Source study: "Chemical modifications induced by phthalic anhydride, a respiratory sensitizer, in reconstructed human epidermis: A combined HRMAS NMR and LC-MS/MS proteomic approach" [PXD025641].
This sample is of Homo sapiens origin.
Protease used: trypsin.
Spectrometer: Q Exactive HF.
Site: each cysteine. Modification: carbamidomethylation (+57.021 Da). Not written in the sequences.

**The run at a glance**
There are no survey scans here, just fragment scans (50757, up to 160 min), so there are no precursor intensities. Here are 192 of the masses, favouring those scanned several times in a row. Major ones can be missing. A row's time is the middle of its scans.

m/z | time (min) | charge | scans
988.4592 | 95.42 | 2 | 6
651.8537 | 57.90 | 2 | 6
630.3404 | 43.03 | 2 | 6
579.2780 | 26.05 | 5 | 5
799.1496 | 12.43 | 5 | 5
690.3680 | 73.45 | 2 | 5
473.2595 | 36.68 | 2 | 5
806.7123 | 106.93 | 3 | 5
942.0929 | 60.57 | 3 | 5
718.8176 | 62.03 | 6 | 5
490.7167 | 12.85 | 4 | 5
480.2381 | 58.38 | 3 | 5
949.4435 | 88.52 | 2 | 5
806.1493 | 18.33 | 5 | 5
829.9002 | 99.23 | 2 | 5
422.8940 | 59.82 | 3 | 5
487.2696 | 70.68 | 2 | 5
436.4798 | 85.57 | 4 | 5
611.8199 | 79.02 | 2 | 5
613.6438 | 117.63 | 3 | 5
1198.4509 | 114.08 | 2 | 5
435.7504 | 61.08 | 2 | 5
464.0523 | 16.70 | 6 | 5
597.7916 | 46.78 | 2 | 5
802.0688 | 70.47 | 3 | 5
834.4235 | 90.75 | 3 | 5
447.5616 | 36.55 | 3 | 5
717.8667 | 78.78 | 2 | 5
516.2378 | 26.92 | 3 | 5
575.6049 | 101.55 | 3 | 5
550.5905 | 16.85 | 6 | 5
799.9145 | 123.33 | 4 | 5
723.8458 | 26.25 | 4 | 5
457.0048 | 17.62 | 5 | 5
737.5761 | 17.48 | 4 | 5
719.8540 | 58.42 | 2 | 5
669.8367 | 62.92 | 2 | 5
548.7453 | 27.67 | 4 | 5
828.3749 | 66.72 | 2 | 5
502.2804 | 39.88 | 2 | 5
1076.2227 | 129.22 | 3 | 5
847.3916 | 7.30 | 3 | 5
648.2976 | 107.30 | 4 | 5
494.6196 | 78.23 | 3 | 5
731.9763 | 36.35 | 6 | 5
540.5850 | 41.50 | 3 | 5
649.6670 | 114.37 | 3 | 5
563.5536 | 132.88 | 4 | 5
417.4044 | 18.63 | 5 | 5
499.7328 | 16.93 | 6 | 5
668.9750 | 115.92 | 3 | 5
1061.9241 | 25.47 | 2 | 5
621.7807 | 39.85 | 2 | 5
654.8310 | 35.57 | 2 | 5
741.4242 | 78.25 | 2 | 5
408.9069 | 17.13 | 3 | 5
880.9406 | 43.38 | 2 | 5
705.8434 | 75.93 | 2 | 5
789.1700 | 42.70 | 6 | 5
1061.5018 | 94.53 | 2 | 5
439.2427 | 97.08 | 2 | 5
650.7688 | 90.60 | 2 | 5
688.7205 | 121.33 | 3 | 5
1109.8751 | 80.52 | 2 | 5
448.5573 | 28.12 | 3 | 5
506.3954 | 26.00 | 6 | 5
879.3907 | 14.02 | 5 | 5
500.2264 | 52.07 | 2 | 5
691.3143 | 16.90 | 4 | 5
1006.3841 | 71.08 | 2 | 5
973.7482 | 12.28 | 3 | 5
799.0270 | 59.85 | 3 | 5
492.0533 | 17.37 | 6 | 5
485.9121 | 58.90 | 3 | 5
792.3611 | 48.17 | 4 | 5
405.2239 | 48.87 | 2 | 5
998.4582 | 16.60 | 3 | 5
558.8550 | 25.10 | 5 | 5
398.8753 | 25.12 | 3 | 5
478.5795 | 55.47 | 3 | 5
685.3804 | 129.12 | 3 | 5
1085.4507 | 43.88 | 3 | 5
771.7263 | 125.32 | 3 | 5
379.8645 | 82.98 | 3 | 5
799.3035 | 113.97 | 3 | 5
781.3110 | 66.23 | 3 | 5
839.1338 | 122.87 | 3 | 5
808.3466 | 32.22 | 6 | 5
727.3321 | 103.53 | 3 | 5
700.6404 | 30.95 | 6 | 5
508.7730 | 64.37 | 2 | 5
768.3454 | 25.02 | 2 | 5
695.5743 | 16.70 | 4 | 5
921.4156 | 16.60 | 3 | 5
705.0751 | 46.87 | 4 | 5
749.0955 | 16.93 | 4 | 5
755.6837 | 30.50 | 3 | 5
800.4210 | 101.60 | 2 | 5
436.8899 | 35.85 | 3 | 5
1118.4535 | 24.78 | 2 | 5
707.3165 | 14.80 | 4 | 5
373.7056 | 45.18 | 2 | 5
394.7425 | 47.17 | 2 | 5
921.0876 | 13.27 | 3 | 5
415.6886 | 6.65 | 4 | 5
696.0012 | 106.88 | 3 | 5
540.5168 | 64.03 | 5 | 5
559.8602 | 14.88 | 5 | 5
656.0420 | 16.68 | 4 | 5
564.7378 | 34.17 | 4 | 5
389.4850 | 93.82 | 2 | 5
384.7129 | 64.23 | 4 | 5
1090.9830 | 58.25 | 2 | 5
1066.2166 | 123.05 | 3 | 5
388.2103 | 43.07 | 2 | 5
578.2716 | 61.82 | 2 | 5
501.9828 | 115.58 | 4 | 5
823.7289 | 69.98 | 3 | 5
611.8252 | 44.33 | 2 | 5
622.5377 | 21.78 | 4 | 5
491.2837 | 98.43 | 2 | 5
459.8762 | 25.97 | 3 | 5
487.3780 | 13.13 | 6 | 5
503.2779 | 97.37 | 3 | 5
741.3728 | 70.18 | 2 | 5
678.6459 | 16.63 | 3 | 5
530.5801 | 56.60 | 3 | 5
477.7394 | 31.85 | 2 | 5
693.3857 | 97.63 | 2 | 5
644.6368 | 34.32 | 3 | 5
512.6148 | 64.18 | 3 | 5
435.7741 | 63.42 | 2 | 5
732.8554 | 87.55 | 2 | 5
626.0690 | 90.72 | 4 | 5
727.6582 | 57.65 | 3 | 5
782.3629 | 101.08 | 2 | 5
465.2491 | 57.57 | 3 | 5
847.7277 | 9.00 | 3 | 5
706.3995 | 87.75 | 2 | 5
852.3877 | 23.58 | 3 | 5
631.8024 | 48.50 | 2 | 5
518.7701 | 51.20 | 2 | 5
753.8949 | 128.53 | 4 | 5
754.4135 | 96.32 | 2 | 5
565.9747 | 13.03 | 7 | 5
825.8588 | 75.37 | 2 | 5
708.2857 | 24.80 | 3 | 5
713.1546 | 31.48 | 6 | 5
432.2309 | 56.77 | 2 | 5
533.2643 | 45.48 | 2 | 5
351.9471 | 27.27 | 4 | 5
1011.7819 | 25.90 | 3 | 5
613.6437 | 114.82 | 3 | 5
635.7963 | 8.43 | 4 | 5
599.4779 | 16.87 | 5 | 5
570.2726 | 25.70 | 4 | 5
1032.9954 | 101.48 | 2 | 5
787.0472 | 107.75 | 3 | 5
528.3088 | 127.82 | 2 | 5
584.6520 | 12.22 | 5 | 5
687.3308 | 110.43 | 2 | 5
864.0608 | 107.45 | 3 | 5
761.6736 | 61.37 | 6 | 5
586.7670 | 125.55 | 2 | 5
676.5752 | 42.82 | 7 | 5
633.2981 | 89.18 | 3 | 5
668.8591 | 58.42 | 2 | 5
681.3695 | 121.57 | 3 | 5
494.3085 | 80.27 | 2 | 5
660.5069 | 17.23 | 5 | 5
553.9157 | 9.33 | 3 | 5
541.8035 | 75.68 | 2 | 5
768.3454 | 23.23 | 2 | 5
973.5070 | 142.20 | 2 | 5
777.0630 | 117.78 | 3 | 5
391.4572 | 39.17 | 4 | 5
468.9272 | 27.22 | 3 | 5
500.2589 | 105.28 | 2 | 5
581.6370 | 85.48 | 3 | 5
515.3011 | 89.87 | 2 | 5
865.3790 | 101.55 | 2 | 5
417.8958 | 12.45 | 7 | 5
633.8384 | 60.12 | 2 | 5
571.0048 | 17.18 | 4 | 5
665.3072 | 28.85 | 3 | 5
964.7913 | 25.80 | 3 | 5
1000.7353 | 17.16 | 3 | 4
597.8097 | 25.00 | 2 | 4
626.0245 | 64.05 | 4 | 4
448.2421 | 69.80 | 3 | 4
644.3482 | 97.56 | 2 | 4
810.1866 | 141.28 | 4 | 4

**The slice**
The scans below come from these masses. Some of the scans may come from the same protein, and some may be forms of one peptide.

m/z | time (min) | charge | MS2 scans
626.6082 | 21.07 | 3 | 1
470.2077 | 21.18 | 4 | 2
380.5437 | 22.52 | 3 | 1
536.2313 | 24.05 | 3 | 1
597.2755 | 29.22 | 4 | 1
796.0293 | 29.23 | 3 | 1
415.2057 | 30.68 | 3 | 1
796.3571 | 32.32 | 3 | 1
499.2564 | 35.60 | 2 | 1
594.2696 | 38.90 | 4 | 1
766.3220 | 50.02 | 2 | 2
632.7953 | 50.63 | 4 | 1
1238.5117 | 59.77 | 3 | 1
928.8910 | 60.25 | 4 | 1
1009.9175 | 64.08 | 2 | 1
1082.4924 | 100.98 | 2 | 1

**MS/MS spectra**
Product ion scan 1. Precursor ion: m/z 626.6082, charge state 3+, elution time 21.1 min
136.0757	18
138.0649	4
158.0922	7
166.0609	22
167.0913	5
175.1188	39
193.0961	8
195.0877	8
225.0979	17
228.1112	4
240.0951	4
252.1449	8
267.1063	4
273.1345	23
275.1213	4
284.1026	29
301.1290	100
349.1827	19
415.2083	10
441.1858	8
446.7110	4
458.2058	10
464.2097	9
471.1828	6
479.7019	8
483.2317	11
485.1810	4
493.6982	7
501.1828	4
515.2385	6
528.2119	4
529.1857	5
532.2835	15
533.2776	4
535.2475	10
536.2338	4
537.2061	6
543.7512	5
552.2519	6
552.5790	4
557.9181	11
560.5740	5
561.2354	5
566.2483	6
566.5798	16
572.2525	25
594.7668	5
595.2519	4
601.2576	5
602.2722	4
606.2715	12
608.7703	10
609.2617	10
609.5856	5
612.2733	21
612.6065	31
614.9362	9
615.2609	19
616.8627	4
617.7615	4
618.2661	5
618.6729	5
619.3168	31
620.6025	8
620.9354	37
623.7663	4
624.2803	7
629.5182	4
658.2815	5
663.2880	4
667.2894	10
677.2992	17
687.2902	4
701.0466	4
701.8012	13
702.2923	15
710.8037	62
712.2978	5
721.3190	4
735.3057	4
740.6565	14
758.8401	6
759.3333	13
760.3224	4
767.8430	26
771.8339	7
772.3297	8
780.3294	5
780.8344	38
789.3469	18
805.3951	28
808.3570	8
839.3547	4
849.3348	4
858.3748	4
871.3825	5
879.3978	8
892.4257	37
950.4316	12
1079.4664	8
Match: YHR(+0.98)SSCGHSWSGGKDR [90%]
Assigned peaks:
175.1188: y1
532.2835: y5
619.3168: y6
805.3951: y7
892.4257: y8
446.7110: y8++
515.2385: y9++
543.7512: y10++
623.7663: y11++
667.2894: y12++
710.8037: y13++
789.3469: y14++
572.2525: y15+++
301.1290: b2
458.2058: b3
849.3348: b7
493.6982: b8++
537.2061: b9++
158.0922: y1-NH3
535.2475: y10-NH3++
658.2815: y12-H2O++
701.8012: y13-H2O++
780.3294: y14-H2O++
780.8344: y14-NH3++
441.1858: b3-NH3
528.2119: b4-NH3
615.2609: b5-NH3
485.1810: b8-NH3++
273.1345: a2
620.6025: prec-H2O+++
620.9354: prec-NH3+++
167.0913: int. GH-CO
195.0877: int. GH
225.0979: int. HS
136.0757: immonium Y

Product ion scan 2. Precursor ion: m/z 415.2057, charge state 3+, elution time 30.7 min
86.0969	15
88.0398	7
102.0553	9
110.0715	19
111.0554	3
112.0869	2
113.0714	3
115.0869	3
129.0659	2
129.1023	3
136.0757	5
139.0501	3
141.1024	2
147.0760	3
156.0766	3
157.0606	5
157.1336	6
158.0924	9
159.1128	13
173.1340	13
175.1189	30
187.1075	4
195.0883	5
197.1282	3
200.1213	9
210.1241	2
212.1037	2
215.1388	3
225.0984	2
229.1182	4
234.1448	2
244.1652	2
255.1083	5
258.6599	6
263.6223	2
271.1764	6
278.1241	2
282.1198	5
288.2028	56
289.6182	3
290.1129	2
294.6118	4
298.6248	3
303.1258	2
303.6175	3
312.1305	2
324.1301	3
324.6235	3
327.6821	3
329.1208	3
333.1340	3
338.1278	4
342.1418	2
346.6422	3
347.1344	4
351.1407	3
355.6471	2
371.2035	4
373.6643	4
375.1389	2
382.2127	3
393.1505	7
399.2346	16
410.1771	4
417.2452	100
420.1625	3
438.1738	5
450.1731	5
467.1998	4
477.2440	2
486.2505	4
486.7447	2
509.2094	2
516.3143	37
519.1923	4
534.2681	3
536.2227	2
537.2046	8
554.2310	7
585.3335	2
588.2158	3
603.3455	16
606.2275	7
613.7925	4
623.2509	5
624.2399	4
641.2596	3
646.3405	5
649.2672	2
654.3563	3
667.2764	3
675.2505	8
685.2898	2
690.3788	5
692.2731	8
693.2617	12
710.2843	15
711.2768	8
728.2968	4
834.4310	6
Match: DR(+0.98)HGSSSVELR [85%]
Assigned peaks:
175.1189: y1
288.2028: y2
417.2452: y3
516.3143: y4
258.6599: y4++
603.3455: y5
690.3788: y6
834.4310: y8
486.2505: y9++
410.1771: b3
467.1998: b4
554.2310: b5
641.2596: b6
728.2968: b7
158.0924: y1-NH3
271.1764: y2-NH3
399.2346: y3-H2O
200.1213: y3-H2O++
585.3335: y5-H2O
477.2440: y9-H2O++
255.1083: b2-H2O
393.1505: b3-NH3
450.1731: b4-NH3
225.0984: b4-H2O++
536.2227: b5-H2O
537.2046: b5-NH3
623.2509: b6-H2O
624.2399: b6-NH3
312.1305: b6-H2O++
710.2843: b7-H2O
355.6471: b7-H2O++
88.0398: a1
159.1128: int. SV-CO
187.1075: int. SV
195.0883: int. HG
229.1182: int. VE
282.1198: int. HGS
86.0969: immonium L/I
102.0553: immonium E
110.0715: immonium H
112.0869: immonium R-NH3

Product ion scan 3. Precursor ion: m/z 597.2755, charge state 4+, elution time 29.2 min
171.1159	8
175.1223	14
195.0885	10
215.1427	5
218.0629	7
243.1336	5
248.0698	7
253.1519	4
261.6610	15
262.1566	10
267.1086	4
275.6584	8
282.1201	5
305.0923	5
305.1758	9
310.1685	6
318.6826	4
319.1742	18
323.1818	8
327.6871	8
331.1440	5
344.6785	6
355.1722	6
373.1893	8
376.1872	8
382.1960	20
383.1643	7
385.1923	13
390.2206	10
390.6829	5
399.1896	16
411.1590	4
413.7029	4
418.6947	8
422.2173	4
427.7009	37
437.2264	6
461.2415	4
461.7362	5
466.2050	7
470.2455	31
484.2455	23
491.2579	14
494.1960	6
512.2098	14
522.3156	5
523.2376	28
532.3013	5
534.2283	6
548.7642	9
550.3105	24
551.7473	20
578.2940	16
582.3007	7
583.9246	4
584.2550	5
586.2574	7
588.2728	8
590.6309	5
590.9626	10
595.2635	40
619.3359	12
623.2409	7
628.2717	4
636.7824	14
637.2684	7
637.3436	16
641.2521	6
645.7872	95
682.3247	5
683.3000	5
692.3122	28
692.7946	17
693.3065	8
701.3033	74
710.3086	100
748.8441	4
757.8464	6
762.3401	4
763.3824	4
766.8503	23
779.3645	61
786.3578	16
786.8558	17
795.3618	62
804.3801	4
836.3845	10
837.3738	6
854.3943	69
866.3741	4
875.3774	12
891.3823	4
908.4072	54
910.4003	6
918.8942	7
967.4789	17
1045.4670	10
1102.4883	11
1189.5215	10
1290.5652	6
Match: KGHGGLSCGLETSGHESNSTQSR [99%]
Assigned peaks:
491.2579: y4
578.2940: y5
779.3645: y7
908.4072: y8
1045.4670: y9
523.2376: y9++
1102.4883: y10
551.7473: y10++
1189.5215: y11
595.2635: y11++
1290.5652: y12
645.7872: y12++
710.3086: y13++
766.8503: y14++
795.3618: y15++
875.3774: y16++
583.9246: y16+++
918.8942: y17++
323.1818: b3
437.2264: b5
550.3105: b6
275.6584: b6++
637.3436: b7
319.1742: b7++
399.1896: b8++
854.3943: b9
427.7009: b9++
967.4789: b10
484.2455: b10++
548.7642: b11++
762.3401: y7-NH3
891.3823: y8-NH3
586.2574: y11-H2O++
636.7824: y12-H2O++
637.2684: y12-NH3++
701.3033: y13-H2O++
757.8464: y14-H2O++
786.3578: y15-H2O++
786.8558: y15-NH3++
866.3741: y16-H2O++
305.1758: b3-H2O
532.3013: b6-H2O
619.3359: b7-H2O
310.1685: b7-H2O++
836.3845: b9-H2O
837.3738: b9-NH3
418.6947: b9-H2O++
522.3156: a6
195.0885: int. GH
243.1336: int. LE
248.0698: int. SC
267.1086: int. HE
282.1201: int. SGH
305.0923: int. SCG
331.1440: int. CGL
584.2550: y16+++ 13C

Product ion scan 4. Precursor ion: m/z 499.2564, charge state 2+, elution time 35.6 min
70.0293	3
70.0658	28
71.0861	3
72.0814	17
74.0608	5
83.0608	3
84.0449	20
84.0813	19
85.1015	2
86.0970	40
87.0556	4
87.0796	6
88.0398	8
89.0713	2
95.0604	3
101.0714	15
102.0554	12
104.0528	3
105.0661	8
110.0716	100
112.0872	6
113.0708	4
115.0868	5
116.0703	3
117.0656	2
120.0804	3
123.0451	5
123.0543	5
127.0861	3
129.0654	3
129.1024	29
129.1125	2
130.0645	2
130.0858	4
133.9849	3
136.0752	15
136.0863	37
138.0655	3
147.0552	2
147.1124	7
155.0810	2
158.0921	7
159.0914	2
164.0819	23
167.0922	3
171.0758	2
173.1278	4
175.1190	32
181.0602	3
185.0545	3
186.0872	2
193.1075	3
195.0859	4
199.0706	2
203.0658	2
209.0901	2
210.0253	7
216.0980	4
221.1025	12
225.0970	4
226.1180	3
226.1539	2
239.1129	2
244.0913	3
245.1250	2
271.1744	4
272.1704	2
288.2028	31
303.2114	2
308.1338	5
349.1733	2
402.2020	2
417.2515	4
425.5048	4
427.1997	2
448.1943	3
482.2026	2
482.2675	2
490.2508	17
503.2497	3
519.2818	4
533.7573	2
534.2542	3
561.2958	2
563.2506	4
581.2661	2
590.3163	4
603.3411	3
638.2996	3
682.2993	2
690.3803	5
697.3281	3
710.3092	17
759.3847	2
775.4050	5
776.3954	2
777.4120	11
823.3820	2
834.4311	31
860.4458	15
Relative to scan 2, the neutral mass is about 246.10 Da lighter. Shared peaks include scan 2's y1, y2, y3, y5, y6 and y8. Shifted by that mass: that scan's b3 to 164.0819 (b1 here), b4 to 221.1025 (b2 here), b5 to 308.1338 (b3 here), b7 to 482.2026 (b5 here).
Match: (+26.02)-HGSSSVELR [85%]
Assigned peaks:
175.1190: y1
288.2028: y2
417.2515: y3
603.3411: y5
690.3803: y6
777.4120: y7
834.4311: y8
164.0819: b1
221.1025: b2
308.1338: b3
482.2026: b5
581.2661: b6
710.3092: b7
823.3820: b8
158.0921: y1-NH3
271.1744: y2-NH3
759.3847: y7-H2O
563.2506: b6-H2O
136.0863: a1
193.1075: a2
490.2508: prec-H2O++
72.0814: immonium V
84.0449: immonium E-H2O
86.0970: immonium L/I
102.0554: immonium E
110.0716: immonium H
112.0872: immonium R-NH3
129.1125: immonium R

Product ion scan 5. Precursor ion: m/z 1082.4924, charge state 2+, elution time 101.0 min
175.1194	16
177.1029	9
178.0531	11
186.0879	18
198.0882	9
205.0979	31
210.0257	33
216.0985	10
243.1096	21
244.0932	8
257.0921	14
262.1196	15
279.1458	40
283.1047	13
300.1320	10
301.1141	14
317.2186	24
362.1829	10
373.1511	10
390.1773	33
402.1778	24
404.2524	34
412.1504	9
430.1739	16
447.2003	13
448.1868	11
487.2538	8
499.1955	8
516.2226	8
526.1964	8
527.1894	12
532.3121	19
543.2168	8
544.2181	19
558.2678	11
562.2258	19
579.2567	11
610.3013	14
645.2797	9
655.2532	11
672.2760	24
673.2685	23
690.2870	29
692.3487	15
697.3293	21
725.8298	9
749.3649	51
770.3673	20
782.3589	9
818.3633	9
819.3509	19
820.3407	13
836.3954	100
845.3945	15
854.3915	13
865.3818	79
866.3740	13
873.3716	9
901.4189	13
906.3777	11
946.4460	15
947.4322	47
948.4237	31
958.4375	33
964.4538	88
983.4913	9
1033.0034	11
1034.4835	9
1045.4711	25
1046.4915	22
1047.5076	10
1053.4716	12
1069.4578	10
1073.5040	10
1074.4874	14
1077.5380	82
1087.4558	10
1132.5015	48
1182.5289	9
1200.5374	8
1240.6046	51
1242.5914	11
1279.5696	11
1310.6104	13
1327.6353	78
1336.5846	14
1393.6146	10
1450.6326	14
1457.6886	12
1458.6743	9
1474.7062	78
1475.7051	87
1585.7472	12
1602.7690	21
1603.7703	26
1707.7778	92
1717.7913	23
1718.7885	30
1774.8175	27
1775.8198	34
Match: FGGQGN(+0.98)QFSYIQSGCQSGIK [98%]
Assigned peaks:
317.2186: y3
404.2524: y4
532.3121: y5
692.3487: y6
749.3649: y7
836.3954: y8
964.4538: y9
1077.5380: y10
1240.6046: y11
1327.6353: y12
1474.7062: y13
1602.7690: y14
1717.7913: y15
1774.8175: y16
205.0979: b2
262.1196: b3
390.1773: b4
447.2003: b5
562.2258: b6
690.2870: b7
1087.4558: b10
1200.5374: b11
946.4460: y9-H2O
947.4322: y9-NH3
1310.6104: y12-NH3
1457.6886: y13-NH3
1585.7472: y14-NH3
373.1511: b4-NH3
430.1739: b5-NH3
544.2181: b6-H2O
672.2760: b7-H2O
819.3509: b8-H2O
906.3777: b9-H2O
1182.5289: b11-H2O
177.1029: a2
362.1829: a4
186.0879: int. GQ
198.0882: int. QS-H2O
216.0985: int. QS
243.1096: int. GGQ
244.0932: int. N(+0.98)Q
300.1320: int. GGQG
301.1141: int. QGN(+0.98)
448.1868: int. GN(+0.98)QF
1475.7051: y13 13C
1603.7703: y14 13C
1718.7885: y15 13C
1775.8198: y16 13C

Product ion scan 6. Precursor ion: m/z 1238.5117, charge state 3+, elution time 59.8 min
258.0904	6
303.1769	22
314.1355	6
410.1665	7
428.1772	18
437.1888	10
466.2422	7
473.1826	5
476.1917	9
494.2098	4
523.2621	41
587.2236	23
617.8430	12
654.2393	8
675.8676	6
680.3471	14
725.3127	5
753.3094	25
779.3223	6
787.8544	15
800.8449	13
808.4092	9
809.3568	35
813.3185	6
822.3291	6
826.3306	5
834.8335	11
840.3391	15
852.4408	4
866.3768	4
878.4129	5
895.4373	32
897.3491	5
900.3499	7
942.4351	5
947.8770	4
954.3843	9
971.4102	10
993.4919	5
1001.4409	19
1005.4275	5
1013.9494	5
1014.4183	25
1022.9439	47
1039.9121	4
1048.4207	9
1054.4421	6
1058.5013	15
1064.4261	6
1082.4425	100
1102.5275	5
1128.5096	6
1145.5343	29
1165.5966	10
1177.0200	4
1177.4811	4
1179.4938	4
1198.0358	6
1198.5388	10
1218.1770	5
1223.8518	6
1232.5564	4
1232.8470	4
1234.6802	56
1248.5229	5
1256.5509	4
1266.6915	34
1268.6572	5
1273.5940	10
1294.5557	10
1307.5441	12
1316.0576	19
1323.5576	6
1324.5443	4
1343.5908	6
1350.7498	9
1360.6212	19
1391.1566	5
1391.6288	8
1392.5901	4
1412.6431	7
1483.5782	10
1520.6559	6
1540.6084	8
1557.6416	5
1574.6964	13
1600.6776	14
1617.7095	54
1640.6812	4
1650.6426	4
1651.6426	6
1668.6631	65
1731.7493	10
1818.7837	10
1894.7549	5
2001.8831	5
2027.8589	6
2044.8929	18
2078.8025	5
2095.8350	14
Match: GGQGHGCVSGGQPSGCGQPESNPCSQSYSQ(+0.98)RGYGAR picked at isotope +1 [90%]
Assigned peaks:
303.1769: y3
466.2422: y4
523.2621: y5
808.4092: y7
895.4373: y8
1058.5013: y9
1145.5343: y10
1273.5940: y11
1360.6212: y12
1520.6559: y13
1617.7095: y14
809.3568: y14++
1731.7493: y15
866.3768: y15++
1818.7837: y16
2044.8929: y18
1022.9439: y18++
1316.0576: y24++
437.1888: b5
494.2098: b6
654.2393: b7
753.3094: b8
840.3391: b9
954.3843: b11
1082.4425: b12
1179.4938: b13
1323.5576: b15
1483.5782: b16
1540.6084: b17
1668.6631: b18
834.8335: b18++
1894.7549: b20
947.8770: b20++
2095.8350: b22
1048.4207: b22++
878.4129: y8-NH3
1128.5096: y10-NH3
1343.5908: y12-NH3
1600.6776: y14-NH3
800.8449: y14-NH3++
2027.8589: y18-NH3
1014.4183: y18-NH3++
1307.5441: y24-NH3++
822.3291: b9-H2O
1064.4261: b12-H2O
1248.5229: b14-H2O
1650.6426: b18-H2O
1651.6426: b18-NH3
2078.8025: b22-NH3
1039.9121: b22-NH3++
725.3127: a8
1054.4421: a12
258.0904: int. PC
314.1355: int. PES
428.1772: int. PESN
473.1826: int. PCSQ
587.2236: int. PSGCGQ

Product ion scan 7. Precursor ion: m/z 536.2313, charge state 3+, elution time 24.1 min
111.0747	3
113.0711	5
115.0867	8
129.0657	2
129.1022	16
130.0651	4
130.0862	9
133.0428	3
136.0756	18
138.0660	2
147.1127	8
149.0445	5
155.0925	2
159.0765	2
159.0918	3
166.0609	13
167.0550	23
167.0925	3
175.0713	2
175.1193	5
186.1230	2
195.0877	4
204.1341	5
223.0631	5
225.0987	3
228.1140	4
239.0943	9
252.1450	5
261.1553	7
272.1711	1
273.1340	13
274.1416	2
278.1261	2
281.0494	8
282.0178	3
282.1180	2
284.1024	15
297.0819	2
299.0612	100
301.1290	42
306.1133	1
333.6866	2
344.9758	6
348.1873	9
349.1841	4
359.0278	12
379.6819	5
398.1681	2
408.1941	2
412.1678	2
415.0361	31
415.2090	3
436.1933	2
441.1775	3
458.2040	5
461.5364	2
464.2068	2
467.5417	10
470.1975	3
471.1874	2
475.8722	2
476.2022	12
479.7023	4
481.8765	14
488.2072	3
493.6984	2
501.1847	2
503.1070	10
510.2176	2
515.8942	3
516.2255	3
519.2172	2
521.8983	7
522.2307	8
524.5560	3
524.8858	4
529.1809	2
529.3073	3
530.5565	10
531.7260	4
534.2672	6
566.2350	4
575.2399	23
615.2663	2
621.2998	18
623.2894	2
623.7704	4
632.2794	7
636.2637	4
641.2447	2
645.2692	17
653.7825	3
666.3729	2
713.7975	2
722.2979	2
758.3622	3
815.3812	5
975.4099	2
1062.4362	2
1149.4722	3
Against scan 1, this peptide measures about 271.13 Da lighter. The peaks in common include that scan's b2 and b8++. Moved by the same mass, divided by the ion's charge: that scan's y5 to 261.1553 (y3 here), y6 to 348.1873 (y4 here), y7 to 534.2672 (y5 here), y8 to 621.2998 (y6 here), y9++ to 379.6819 (y7++ here).
Match: YHR(+0.98)SSCGHSWSGGK [90%]
Assigned peaks:
147.1127: y1
204.1341: y2
261.1553: y3
348.1873: y4
534.2672: y5
621.2998: y6
758.3622: y7
379.6819: y7++
815.3812: y8
408.1941: y8++
975.4099: y9
488.2072: y9++
1062.4362: y10
531.7260: y10++
1149.4722: y11
575.2399: y11++
653.7825: y12++
436.1933: y12+++
481.8765: y13+++
301.1290: b2
632.2794: b5
493.6984: b8++
129.1022: y1-H2O
130.0862: y1-NH3
186.1230: y2-H2O
566.2350: y11-H2O++
645.2692: y12-NH3++
713.7975: y13-NH3++
273.1340: a2
530.5565: prec-NH3+++
282.1180: int. GHS
133.0428: immonium C(cam)
136.0756: immonium Y
159.0918: immonium W

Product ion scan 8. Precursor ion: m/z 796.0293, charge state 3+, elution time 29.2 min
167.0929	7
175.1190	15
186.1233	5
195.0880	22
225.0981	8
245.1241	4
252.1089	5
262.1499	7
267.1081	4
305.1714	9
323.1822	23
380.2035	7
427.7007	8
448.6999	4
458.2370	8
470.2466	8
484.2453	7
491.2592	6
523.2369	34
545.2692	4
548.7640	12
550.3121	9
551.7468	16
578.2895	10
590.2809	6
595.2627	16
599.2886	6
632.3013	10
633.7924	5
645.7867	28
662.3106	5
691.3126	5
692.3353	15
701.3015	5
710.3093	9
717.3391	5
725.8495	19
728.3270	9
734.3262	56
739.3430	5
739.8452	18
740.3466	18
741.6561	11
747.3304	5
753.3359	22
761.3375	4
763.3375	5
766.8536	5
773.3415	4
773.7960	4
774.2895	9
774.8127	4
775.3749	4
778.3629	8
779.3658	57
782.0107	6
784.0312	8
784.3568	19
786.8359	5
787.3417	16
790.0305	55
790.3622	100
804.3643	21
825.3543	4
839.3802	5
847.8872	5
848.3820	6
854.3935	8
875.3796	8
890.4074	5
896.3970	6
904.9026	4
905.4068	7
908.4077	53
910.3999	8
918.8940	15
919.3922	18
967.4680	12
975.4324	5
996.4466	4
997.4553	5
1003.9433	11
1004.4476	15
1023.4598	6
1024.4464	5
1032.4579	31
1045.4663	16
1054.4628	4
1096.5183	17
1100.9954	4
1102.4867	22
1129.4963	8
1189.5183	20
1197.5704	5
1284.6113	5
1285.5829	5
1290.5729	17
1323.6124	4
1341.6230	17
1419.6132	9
Same neutral mass as scan 3, in a different charge state and at about the same time. The peaks in common include that scan's y11, y11++, y12, y12++, y13++, y14++, y16++ and y17++.
Match: KGHGGLSCGLETSGHESNSTQSR [99%]
Assigned peaks:
175.1190: y1
262.1499: y2
491.2592: y4
578.2895: y5
692.3353: y6
779.3658: y7
908.4077: y8
1045.4663: y9
523.2369: y9++
1102.4867: y10
551.7468: y10++
1189.5183: y11
595.2627: y11++
1290.5729: y12
645.7867: y12++
1419.6132: y13
710.3093: y13++
766.8536: y14++
875.3796: y16++
918.8940: y17++
975.4324: y18++
1003.9433: y19++
1032.4579: y20++
1100.9954: y21++
734.3262: y21+++
1129.4963: y22++
753.3359: y22+++
186.1233: b2
323.1822: b3
380.2035: b4
550.3121: b6
854.3935: b9
427.7007: b9++
484.2453: b10++
1096.5183: b11
548.7640: b11++
1197.5704: b12
599.2886: b12++
1284.6113: b13
1341.6230: b14
739.8452: b15++
804.3643: b16++
847.8872: b17++
904.9026: b18++
245.1241: y2-NH3
701.3015: y13-H2O++
1023.4598: y20-H2O++
305.1714: b3-H2O
590.2809: b12-H2O++
633.7924: b13-H2O++
1323.6124: b14-H2O
662.3106: b14-H2O++
896.3970: b18-NH3++
1054.4628: b21-NH3++
790.0305: prec-H2O+++
790.3622: prec-NH3+++
167.0929: int. GH-CO
195.0880: int. GH
252.1089: int. GHG
267.1081: int. HE
740.3466: b15++ 13C
848.3820: b17++ 13C
905.4068: b18++ 13C
919.3922: y17++ 13C
1004.4476: y19++ 13C

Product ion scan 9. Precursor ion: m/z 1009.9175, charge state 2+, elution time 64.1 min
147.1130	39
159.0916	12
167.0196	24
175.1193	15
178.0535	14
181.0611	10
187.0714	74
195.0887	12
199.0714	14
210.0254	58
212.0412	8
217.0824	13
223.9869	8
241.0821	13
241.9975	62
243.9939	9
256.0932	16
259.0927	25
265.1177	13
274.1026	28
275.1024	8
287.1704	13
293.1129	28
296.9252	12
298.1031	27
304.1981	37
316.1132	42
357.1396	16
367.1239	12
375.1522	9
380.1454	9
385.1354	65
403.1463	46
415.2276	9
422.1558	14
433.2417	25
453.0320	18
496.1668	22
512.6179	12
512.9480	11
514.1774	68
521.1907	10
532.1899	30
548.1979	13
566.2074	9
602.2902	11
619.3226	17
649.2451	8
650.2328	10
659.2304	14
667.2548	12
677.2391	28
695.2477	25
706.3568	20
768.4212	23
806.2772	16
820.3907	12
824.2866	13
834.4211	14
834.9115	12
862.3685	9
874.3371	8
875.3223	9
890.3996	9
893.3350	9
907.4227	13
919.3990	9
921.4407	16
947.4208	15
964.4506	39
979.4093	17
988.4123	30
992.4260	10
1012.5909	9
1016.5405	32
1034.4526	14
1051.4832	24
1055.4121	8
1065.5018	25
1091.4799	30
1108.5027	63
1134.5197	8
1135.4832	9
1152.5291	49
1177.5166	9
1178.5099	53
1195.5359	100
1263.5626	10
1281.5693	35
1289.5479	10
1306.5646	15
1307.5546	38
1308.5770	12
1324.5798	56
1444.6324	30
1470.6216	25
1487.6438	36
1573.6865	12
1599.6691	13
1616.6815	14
Match: ESGEEYESGSGSNSWER(+0.98)K [90%]
Assigned peaks:
147.1130: y1
304.1981: y2
433.2417: y3
619.3226: y4
706.3568: y5
820.3907: y6
907.4227: y7
964.4506: y8
1051.4832: y9
1108.5027: y10
1195.5359: y11
1324.5798: y12
1487.6438: y13
1616.6815: y14
217.0824: b2
274.1026: b3
403.1463: b4
532.1899: b5
695.2477: b6
287.1704: y2-NH3
415.2276: y3-H2O
602.2902: y4-NH3
890.3996: y7-NH3
947.4208: y8-NH3
1034.4526: y9-NH3
1091.4799: y10-NH3
1177.5166: y11-H2O
1178.5099: y11-NH3
1306.5646: y12-H2O
1307.5546: y12-NH3
1470.6216: y13-NH3
1599.6691: y14-NH3
199.0714: b2-H2O
256.0932: b3-H2O
385.1354: b4-H2O
514.1774: b5-H2O
677.2391: b6-H2O
806.2772: b7-H2O
375.1522: a4
667.2548: a6
187.0714: int. GE
241.0821: int. EE-H2O
259.0927: int. EE
265.1177: int. EY-CO
275.1024: int. EY-H2O
293.1129: int. EY
298.1031: int. GEE-H2O
316.1132: int. GEE
380.1454: int. YES
422.1558: int. EEY
159.0916: immonium W

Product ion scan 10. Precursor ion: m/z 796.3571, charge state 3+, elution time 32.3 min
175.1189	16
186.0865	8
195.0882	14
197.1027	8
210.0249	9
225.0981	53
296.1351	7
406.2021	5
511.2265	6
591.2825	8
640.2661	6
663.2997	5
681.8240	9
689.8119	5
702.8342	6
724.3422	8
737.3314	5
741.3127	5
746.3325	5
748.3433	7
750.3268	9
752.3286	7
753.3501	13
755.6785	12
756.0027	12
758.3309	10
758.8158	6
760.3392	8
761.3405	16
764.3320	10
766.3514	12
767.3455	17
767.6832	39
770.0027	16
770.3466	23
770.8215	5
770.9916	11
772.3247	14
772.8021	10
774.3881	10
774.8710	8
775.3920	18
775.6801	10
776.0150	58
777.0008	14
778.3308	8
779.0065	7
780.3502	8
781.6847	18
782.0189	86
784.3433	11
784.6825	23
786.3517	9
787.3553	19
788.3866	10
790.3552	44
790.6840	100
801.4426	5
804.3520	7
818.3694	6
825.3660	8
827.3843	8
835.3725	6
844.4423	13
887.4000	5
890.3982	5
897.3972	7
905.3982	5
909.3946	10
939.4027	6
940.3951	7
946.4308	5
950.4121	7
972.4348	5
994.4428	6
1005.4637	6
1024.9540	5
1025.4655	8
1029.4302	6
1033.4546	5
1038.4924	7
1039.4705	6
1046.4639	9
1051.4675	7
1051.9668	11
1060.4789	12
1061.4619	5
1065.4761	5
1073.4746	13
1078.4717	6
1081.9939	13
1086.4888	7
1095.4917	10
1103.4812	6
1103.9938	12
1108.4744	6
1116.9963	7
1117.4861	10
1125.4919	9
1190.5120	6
Relative to scan 3, the neutral mass is about 0.98 Da heavier. Shifted by that mass: that scan's y7 to 780.3502, y8 to 909.3946, y9 to 1046.4639, y10 to 1103.4812, y11 to 1190.5120.
Match: KGHGGLSCGLETSGHESN(+0.98)STQSR [65%]
Assigned peaks:
175.1189: y1
780.3502: y7
909.3946: y8
1046.4639: y9
1103.4812: y10
1190.5120: y11
767.3455: y14++
804.3520: b16++
905.3982: b18++
1029.4302: y9-NH3
758.3309: y14-H2O++
758.8158: y14-NH3++
787.3553: y15-NH3++
940.3951: b19-NH3++
790.3552: prec-H2O+++
790.6840: prec-NH3+++

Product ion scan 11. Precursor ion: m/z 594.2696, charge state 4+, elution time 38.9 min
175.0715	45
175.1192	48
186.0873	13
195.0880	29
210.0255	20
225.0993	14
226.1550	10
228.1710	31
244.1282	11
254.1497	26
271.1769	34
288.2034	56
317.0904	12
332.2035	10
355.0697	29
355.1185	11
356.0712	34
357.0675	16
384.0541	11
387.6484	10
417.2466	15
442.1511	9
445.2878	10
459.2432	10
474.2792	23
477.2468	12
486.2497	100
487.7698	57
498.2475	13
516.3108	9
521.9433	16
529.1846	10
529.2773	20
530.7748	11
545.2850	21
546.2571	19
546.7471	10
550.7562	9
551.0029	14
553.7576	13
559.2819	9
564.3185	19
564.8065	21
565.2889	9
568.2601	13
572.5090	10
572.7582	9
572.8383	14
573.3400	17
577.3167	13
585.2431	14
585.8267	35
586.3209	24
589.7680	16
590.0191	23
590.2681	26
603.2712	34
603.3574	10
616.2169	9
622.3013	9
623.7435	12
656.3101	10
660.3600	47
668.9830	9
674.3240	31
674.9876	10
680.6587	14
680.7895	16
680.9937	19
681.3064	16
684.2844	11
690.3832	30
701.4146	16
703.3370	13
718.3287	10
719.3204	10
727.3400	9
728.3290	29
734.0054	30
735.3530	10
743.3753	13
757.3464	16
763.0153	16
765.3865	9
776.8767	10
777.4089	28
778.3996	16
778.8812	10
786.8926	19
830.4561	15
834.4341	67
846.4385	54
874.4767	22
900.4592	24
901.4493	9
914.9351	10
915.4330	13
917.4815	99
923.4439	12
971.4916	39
Compared with scan 2, this peptide measures about 1130.45 Da heavier. Shared peaks include scan 2's y1, y2, y3, y4, y6, y8 and y9++.
Match: SSCGHSWSGGKDR(+0.98)HGSSSVELR [90%]
Assigned peaks:
175.1192: y1
288.2034: y2
417.2466: y3
516.3108: y4
690.3832: y6
777.4089: y7
834.4341: y8
971.4916: y9
486.2497: y9++
622.3013: y11++
743.3753: y14++
786.8926: y15++
923.4439: y17++
680.6587: y19+++
734.0054: y20+++
550.7562: y20++++
763.0153: y21+++
572.5090: y21++++
175.0715: b2
529.1846: b5
616.2169: b6
623.7435: b12++
271.1769: y2-NH3
586.3209: y5-NH3
477.2468: y9-H2O++
914.9351: y17-NH3++
317.0904: b3-H2O
589.7680: prec-H2O++++
590.0191: prec-NH3++++
355.1185: int. CGH
442.1511: int. SCGH
551.0029: y20++++ 13C
572.7582: y21++++ 13C
590.2681: prec-NH3++++ 13C
680.9937: y19+++ 13C
915.4330: y17-NH3++ 13C

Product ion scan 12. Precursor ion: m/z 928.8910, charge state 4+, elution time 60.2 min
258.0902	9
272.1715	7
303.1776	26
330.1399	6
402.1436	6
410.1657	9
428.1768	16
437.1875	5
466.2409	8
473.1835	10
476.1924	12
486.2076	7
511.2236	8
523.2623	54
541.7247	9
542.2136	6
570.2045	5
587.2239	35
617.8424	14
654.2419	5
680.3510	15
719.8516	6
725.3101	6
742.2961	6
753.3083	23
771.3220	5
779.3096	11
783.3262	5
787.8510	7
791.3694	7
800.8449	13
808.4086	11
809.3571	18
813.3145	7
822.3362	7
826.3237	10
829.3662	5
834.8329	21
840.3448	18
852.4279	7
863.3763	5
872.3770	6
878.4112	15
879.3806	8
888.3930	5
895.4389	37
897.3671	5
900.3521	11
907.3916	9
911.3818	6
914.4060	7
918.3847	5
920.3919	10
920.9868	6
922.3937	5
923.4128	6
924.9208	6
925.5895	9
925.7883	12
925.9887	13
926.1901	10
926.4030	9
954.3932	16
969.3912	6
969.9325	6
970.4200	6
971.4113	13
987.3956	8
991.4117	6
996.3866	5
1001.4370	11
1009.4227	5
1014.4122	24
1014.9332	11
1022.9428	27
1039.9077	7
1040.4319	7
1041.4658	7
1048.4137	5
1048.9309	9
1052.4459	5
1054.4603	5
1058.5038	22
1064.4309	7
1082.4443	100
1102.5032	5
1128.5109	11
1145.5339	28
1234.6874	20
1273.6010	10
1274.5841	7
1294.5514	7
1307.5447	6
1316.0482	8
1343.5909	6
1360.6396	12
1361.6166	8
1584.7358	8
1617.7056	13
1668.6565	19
Match: GGQGHGCVSGGQPSGCGQPESNPCSQSYSQR(+0.98)GYGAR [90%]
Assigned peaks:
303.1776: y3
466.2409: y4
523.2623: y5
680.3510: y6
808.4086: y7
895.4389: y8
1058.5038: y9
1145.5339: y10
1273.6010: y11
1360.6396: y12
1617.7056: y14
809.3571: y14++
1022.9428: y18++
1316.0482: y24++
920.3919: y25+++
437.1875: b5
654.2419: b7
753.3083: b8
840.3448: b9
897.3671: b10
954.3932: b11
1082.4443: b12
541.7247: b12++
742.2961: b16++
1668.6565: b18
834.8329: b18++
991.4117: b21++
1048.4137: b22++
791.3694: y7-NH3
878.4112: y8-NH3
1041.4658: y9-NH3
1128.5109: y10-NH3
1343.5909: y12-NH3
800.8449: y14-NH3++
1307.5447: y24-NH3++
476.1924: b6-H2O
822.3362: b9-H2O
1064.4309: b12-H2O
826.3237: b18-NH3++
1039.9077: b22-NH3++
725.3101: a8
258.0902: int. PC
330.1399: int. SGGQ
402.1436: int. PSGC
428.1768: int. PESN
473.1835: int. PCSQ
587.2239: int. PSGCGQ

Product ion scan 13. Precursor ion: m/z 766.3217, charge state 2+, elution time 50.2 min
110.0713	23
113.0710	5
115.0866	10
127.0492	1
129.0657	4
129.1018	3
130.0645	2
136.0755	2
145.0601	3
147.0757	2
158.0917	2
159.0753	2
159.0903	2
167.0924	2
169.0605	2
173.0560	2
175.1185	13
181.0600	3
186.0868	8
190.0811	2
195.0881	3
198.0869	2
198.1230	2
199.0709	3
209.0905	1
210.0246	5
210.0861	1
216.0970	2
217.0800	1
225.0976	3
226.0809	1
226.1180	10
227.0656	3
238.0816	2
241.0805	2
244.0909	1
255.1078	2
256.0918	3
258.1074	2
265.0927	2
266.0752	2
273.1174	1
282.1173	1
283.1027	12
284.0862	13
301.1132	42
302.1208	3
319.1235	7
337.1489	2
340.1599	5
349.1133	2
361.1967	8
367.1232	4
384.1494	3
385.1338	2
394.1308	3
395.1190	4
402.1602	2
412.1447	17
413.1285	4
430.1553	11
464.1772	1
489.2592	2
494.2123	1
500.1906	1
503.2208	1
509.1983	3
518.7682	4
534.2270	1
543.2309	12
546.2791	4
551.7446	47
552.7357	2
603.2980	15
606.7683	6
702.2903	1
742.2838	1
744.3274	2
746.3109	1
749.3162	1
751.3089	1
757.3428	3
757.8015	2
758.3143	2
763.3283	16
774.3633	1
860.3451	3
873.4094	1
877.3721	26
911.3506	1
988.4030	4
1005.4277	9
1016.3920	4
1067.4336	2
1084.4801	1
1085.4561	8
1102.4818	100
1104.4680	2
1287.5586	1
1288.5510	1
Match: ENGQ(+0.98)PQNCGGQWR [98%]
Assigned peaks:
175.1185: y1
361.1967: y2
489.2592: y3
546.2791: y4
603.2980: y5
763.3283: y6
877.3721: y7
1005.4277: y8
503.2208: y8++
1102.4818: y9
551.7446: y9++
1288.5510: y11
244.0909: b2
301.1132: b3
430.1553: b4
158.0917: y1-NH3
860.3451: y7-NH3
988.4030: y8-NH3
1085.4561: y9-NH3
543.2309: y9-NH3++
226.0809: b2-H2O
227.0656: b2-NH3
283.1027: b3-H2O
284.0862: b3-NH3
412.1447: b4-H2O
413.1285: b4-NH3
509.1983: b5-H2O
216.0970: a2
273.1174: a3
402.1602: a4
757.8015: prec-NH3++
186.0868: int. GQ
198.1230: int. PQ-CO
226.1180: int. PQ
340.1599: int. PQN
500.1906: int. PQNC
159.0903: immonium W

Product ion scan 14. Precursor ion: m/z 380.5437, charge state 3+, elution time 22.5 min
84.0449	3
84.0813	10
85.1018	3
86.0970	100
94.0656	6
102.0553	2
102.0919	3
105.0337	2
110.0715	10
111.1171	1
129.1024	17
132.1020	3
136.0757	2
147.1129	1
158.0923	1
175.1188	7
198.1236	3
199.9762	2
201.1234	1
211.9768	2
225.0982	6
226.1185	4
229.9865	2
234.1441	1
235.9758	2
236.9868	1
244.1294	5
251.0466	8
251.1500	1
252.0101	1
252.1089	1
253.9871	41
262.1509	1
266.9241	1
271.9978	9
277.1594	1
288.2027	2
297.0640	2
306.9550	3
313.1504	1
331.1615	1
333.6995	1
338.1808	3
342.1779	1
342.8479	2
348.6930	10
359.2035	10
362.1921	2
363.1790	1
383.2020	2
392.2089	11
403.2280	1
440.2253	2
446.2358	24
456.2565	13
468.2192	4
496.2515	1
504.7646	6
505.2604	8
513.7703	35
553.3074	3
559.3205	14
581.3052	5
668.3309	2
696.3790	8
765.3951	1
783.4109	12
Match: IN(+0.98)KSHISPSR [99%]
Assigned peaks:
175.1188: y1
262.1509: y2
359.2035: y3
446.2358: y4
559.3205: y5
696.3790: y6
348.6930: y6++
783.4109: y7
392.2089: y7++
456.2565: y8++
513.7703: y9++
342.8479: y9+++
581.3052: b5
158.0923: y1-NH3
342.1779: y3-NH3
765.3951: y7-H2O
383.2020: y7-H2O++
504.7646: y9-H2O++
505.2604: y9-NH3++
201.1234: a2
553.3074: a5
225.0982: int. SH
244.1294: int. N(+0.98)K
251.1500: int. HI
313.1504: int. N(+0.98)KS-H2O
331.1615: int. N(+0.98)KS
338.1808: int. SHI
468.2192: int. N(+0.98)KSH
84.0813: immonium K-NH3
86.0970: immonium L/I
110.0715: immonium H

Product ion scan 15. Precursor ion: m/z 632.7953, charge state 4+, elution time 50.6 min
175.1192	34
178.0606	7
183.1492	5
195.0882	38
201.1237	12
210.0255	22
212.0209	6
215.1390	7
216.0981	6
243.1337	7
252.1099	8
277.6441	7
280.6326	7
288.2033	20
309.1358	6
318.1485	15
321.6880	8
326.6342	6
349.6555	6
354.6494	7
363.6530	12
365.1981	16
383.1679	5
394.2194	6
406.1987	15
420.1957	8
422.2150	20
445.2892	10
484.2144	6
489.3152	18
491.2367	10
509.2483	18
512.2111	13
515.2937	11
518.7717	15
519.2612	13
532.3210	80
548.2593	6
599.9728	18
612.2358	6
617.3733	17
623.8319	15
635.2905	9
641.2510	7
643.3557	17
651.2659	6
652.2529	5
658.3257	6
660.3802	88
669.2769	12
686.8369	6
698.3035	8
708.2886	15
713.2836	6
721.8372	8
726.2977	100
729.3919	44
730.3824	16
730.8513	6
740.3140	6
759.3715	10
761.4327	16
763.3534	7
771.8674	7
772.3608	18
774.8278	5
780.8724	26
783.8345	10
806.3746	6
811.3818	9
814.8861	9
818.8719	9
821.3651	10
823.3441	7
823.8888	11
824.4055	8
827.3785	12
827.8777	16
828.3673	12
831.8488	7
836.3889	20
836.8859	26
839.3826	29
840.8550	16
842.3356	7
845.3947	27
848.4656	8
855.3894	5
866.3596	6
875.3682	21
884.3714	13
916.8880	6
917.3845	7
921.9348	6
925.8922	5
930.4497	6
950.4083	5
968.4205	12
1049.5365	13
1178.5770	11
Match: GHGGLSCGLETSGHESNSTQSR(+0.98)IR [90%]
Assigned peaks:
175.1192: y1
288.2033: y2
445.2892: y3
532.3210: y4
660.3802: y5
761.4327: y6
848.4656: y7
1049.5365: y9
1178.5770: y10
658.3257: y11++
686.8369: y12++
780.8724: y14++
845.3947: y15++
930.4497: y17++
195.0882: b2
252.1099: b3
422.2150: b5
509.2483: b6
669.2769: b7
726.2977: b8
363.6530: b8++
839.3826: b9
420.1957: b9++
968.4205: b10
740.3140: b15++
783.8345: b16++
840.8550: b17++
884.3714: b18++
515.2937: y4-NH3
643.3557: y5-NH3
321.6880: y5-H2O++
721.8372: y13-NH3++
771.8674: y14-H2O++
772.3608: y14-NH3++
836.3889: y15-H2O++
836.8859: y15-NH3++
921.9348: y17-NH3++
491.2367: b6-H2O
651.2659: b7-H2O
708.2886: b8-H2O
354.6494: b8-H2O++
821.3651: b9-H2O
950.4083: b10-H2O
774.8278: b16-H2O++
831.8488: b17-H2O++
875.3682: b18-H2O++
925.8922: b19-H2O++
394.2194: a5
698.3035: a8
201.1237: int. LS
215.1390: int. LE-CO
216.0981: int. QS
243.1337: int. LE
383.1679: int. TSGH

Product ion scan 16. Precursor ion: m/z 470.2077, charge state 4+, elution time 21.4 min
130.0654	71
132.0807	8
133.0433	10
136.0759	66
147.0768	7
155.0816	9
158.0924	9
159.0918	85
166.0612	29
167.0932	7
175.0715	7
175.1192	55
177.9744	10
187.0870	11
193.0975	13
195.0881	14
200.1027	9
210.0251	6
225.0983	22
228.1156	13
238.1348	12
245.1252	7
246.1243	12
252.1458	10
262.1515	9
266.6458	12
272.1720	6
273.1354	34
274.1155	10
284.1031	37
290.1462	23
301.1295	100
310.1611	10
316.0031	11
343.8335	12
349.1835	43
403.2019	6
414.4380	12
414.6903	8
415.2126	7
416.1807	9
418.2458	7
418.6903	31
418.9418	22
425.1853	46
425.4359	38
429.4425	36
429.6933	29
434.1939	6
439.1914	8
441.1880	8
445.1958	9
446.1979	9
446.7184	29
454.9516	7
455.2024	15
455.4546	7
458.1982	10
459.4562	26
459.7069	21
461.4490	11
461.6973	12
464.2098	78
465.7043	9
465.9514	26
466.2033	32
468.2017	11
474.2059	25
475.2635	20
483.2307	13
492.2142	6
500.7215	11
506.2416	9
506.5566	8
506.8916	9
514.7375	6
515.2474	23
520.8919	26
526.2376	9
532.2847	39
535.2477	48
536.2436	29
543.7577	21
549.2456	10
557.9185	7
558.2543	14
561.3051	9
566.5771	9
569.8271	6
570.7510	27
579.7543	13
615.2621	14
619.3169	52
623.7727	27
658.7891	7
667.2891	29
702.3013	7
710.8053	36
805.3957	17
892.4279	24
Match: YHRSSCGHSWSGGKDR picked at isotope +1 [90%]
Assigned peaks:
175.1192: y1
290.1462: y2
418.2458: y3
475.2635: y4
238.1348: y4++
159.0918: y4+++
532.2847: y5
266.6458: y5++
619.3169: y6
310.1611: y6++
805.3957: y7
403.2019: y7++
892.4279: y8
446.7184: y8++
515.2474: y9++
343.8335: y9+++
543.7577: y10++
623.7727: y11++
416.1807: y11+++
667.2891: y12++
445.1958: y12+++
710.8053: y13++
474.2059: y13+++
526.2376: y14+++
301.1295: b2
158.0924: y1-NH3
506.2416: y9-H2O++
535.2477: y10-NH3++
615.2621: y11-NH3++
273.1354: a2
465.7043: prec-NH3++++
147.0768: int. SS-CO
167.0932: int. GH-CO
175.0715: int. SS
195.0881: int. GH
225.0983: int. HS
468.2017: int. GHSW
133.0433: immonium C(cam)
136.0759: immonium Y
465.9514: prec-NH3++++ 13C
466.2033: prec-NH3++++ 13C2

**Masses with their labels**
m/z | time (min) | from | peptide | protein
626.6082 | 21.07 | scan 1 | YHR(+0.98)SSCGHSWSGGKDR | FLG2
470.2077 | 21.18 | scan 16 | YHRSSCGHSWSGGKDR picked at isotope +1 | FLG2
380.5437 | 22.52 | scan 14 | IN(+0.98)KSHISPSR | FLG2
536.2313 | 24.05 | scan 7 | YHR(+0.98)SSCGHSWSGGK | FLG2
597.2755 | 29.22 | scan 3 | KGHGGLSCGLETSGHESNSTQSR | FLG2
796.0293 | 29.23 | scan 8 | KGHGGLSCGLETSGHESNSTQSR | FLG2
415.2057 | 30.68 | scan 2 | DR(+0.98)HGSSSVELR | FLG2
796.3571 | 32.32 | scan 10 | KGHGGLSCGLETSGHESN(+0.98)STQSR (uncertain) | FLG2, if the peptide is right
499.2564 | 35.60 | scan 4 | (+26.02)-HGSSSVELR | FLG2
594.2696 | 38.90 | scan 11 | SSCGHSWSGGKDR(+0.98)HGSSSVELR | FLG2
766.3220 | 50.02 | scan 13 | ENGQ(+0.98)PQNCGGQWR | FLG2
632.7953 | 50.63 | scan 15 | GHGGLSCGLETSGHESNSTQSR(+0.98)IR | FLG2
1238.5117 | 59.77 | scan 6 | GGQGHGCVSGGQPSGCGQPESNPCSQSYSQ(+0.98)RGYGAR picked at isotope +1 | FLG2
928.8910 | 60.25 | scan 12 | GGQGHGCVSGGQPSGCGQPESNPCSQSYSQR(+0.98)GYGAR | FLG2
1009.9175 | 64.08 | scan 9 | ESGEEYESGSGSNSWER(+0.98)K | FLG2
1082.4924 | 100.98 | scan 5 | FGGQGN(+0.98)QFSYIQSGCQSGIK | FLG2

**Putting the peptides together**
- Scans 1, 2, 3, 4, 5, 6, 7, 8, 9, 11, 12, 13, 14, 15 and 16: 12 peptides of Filaggrin-2 (FLG2, Q5D862). These scans cover residues 181-205, 208-259 and 303-371 of its 2391 residues. Scan 10 may belong here too.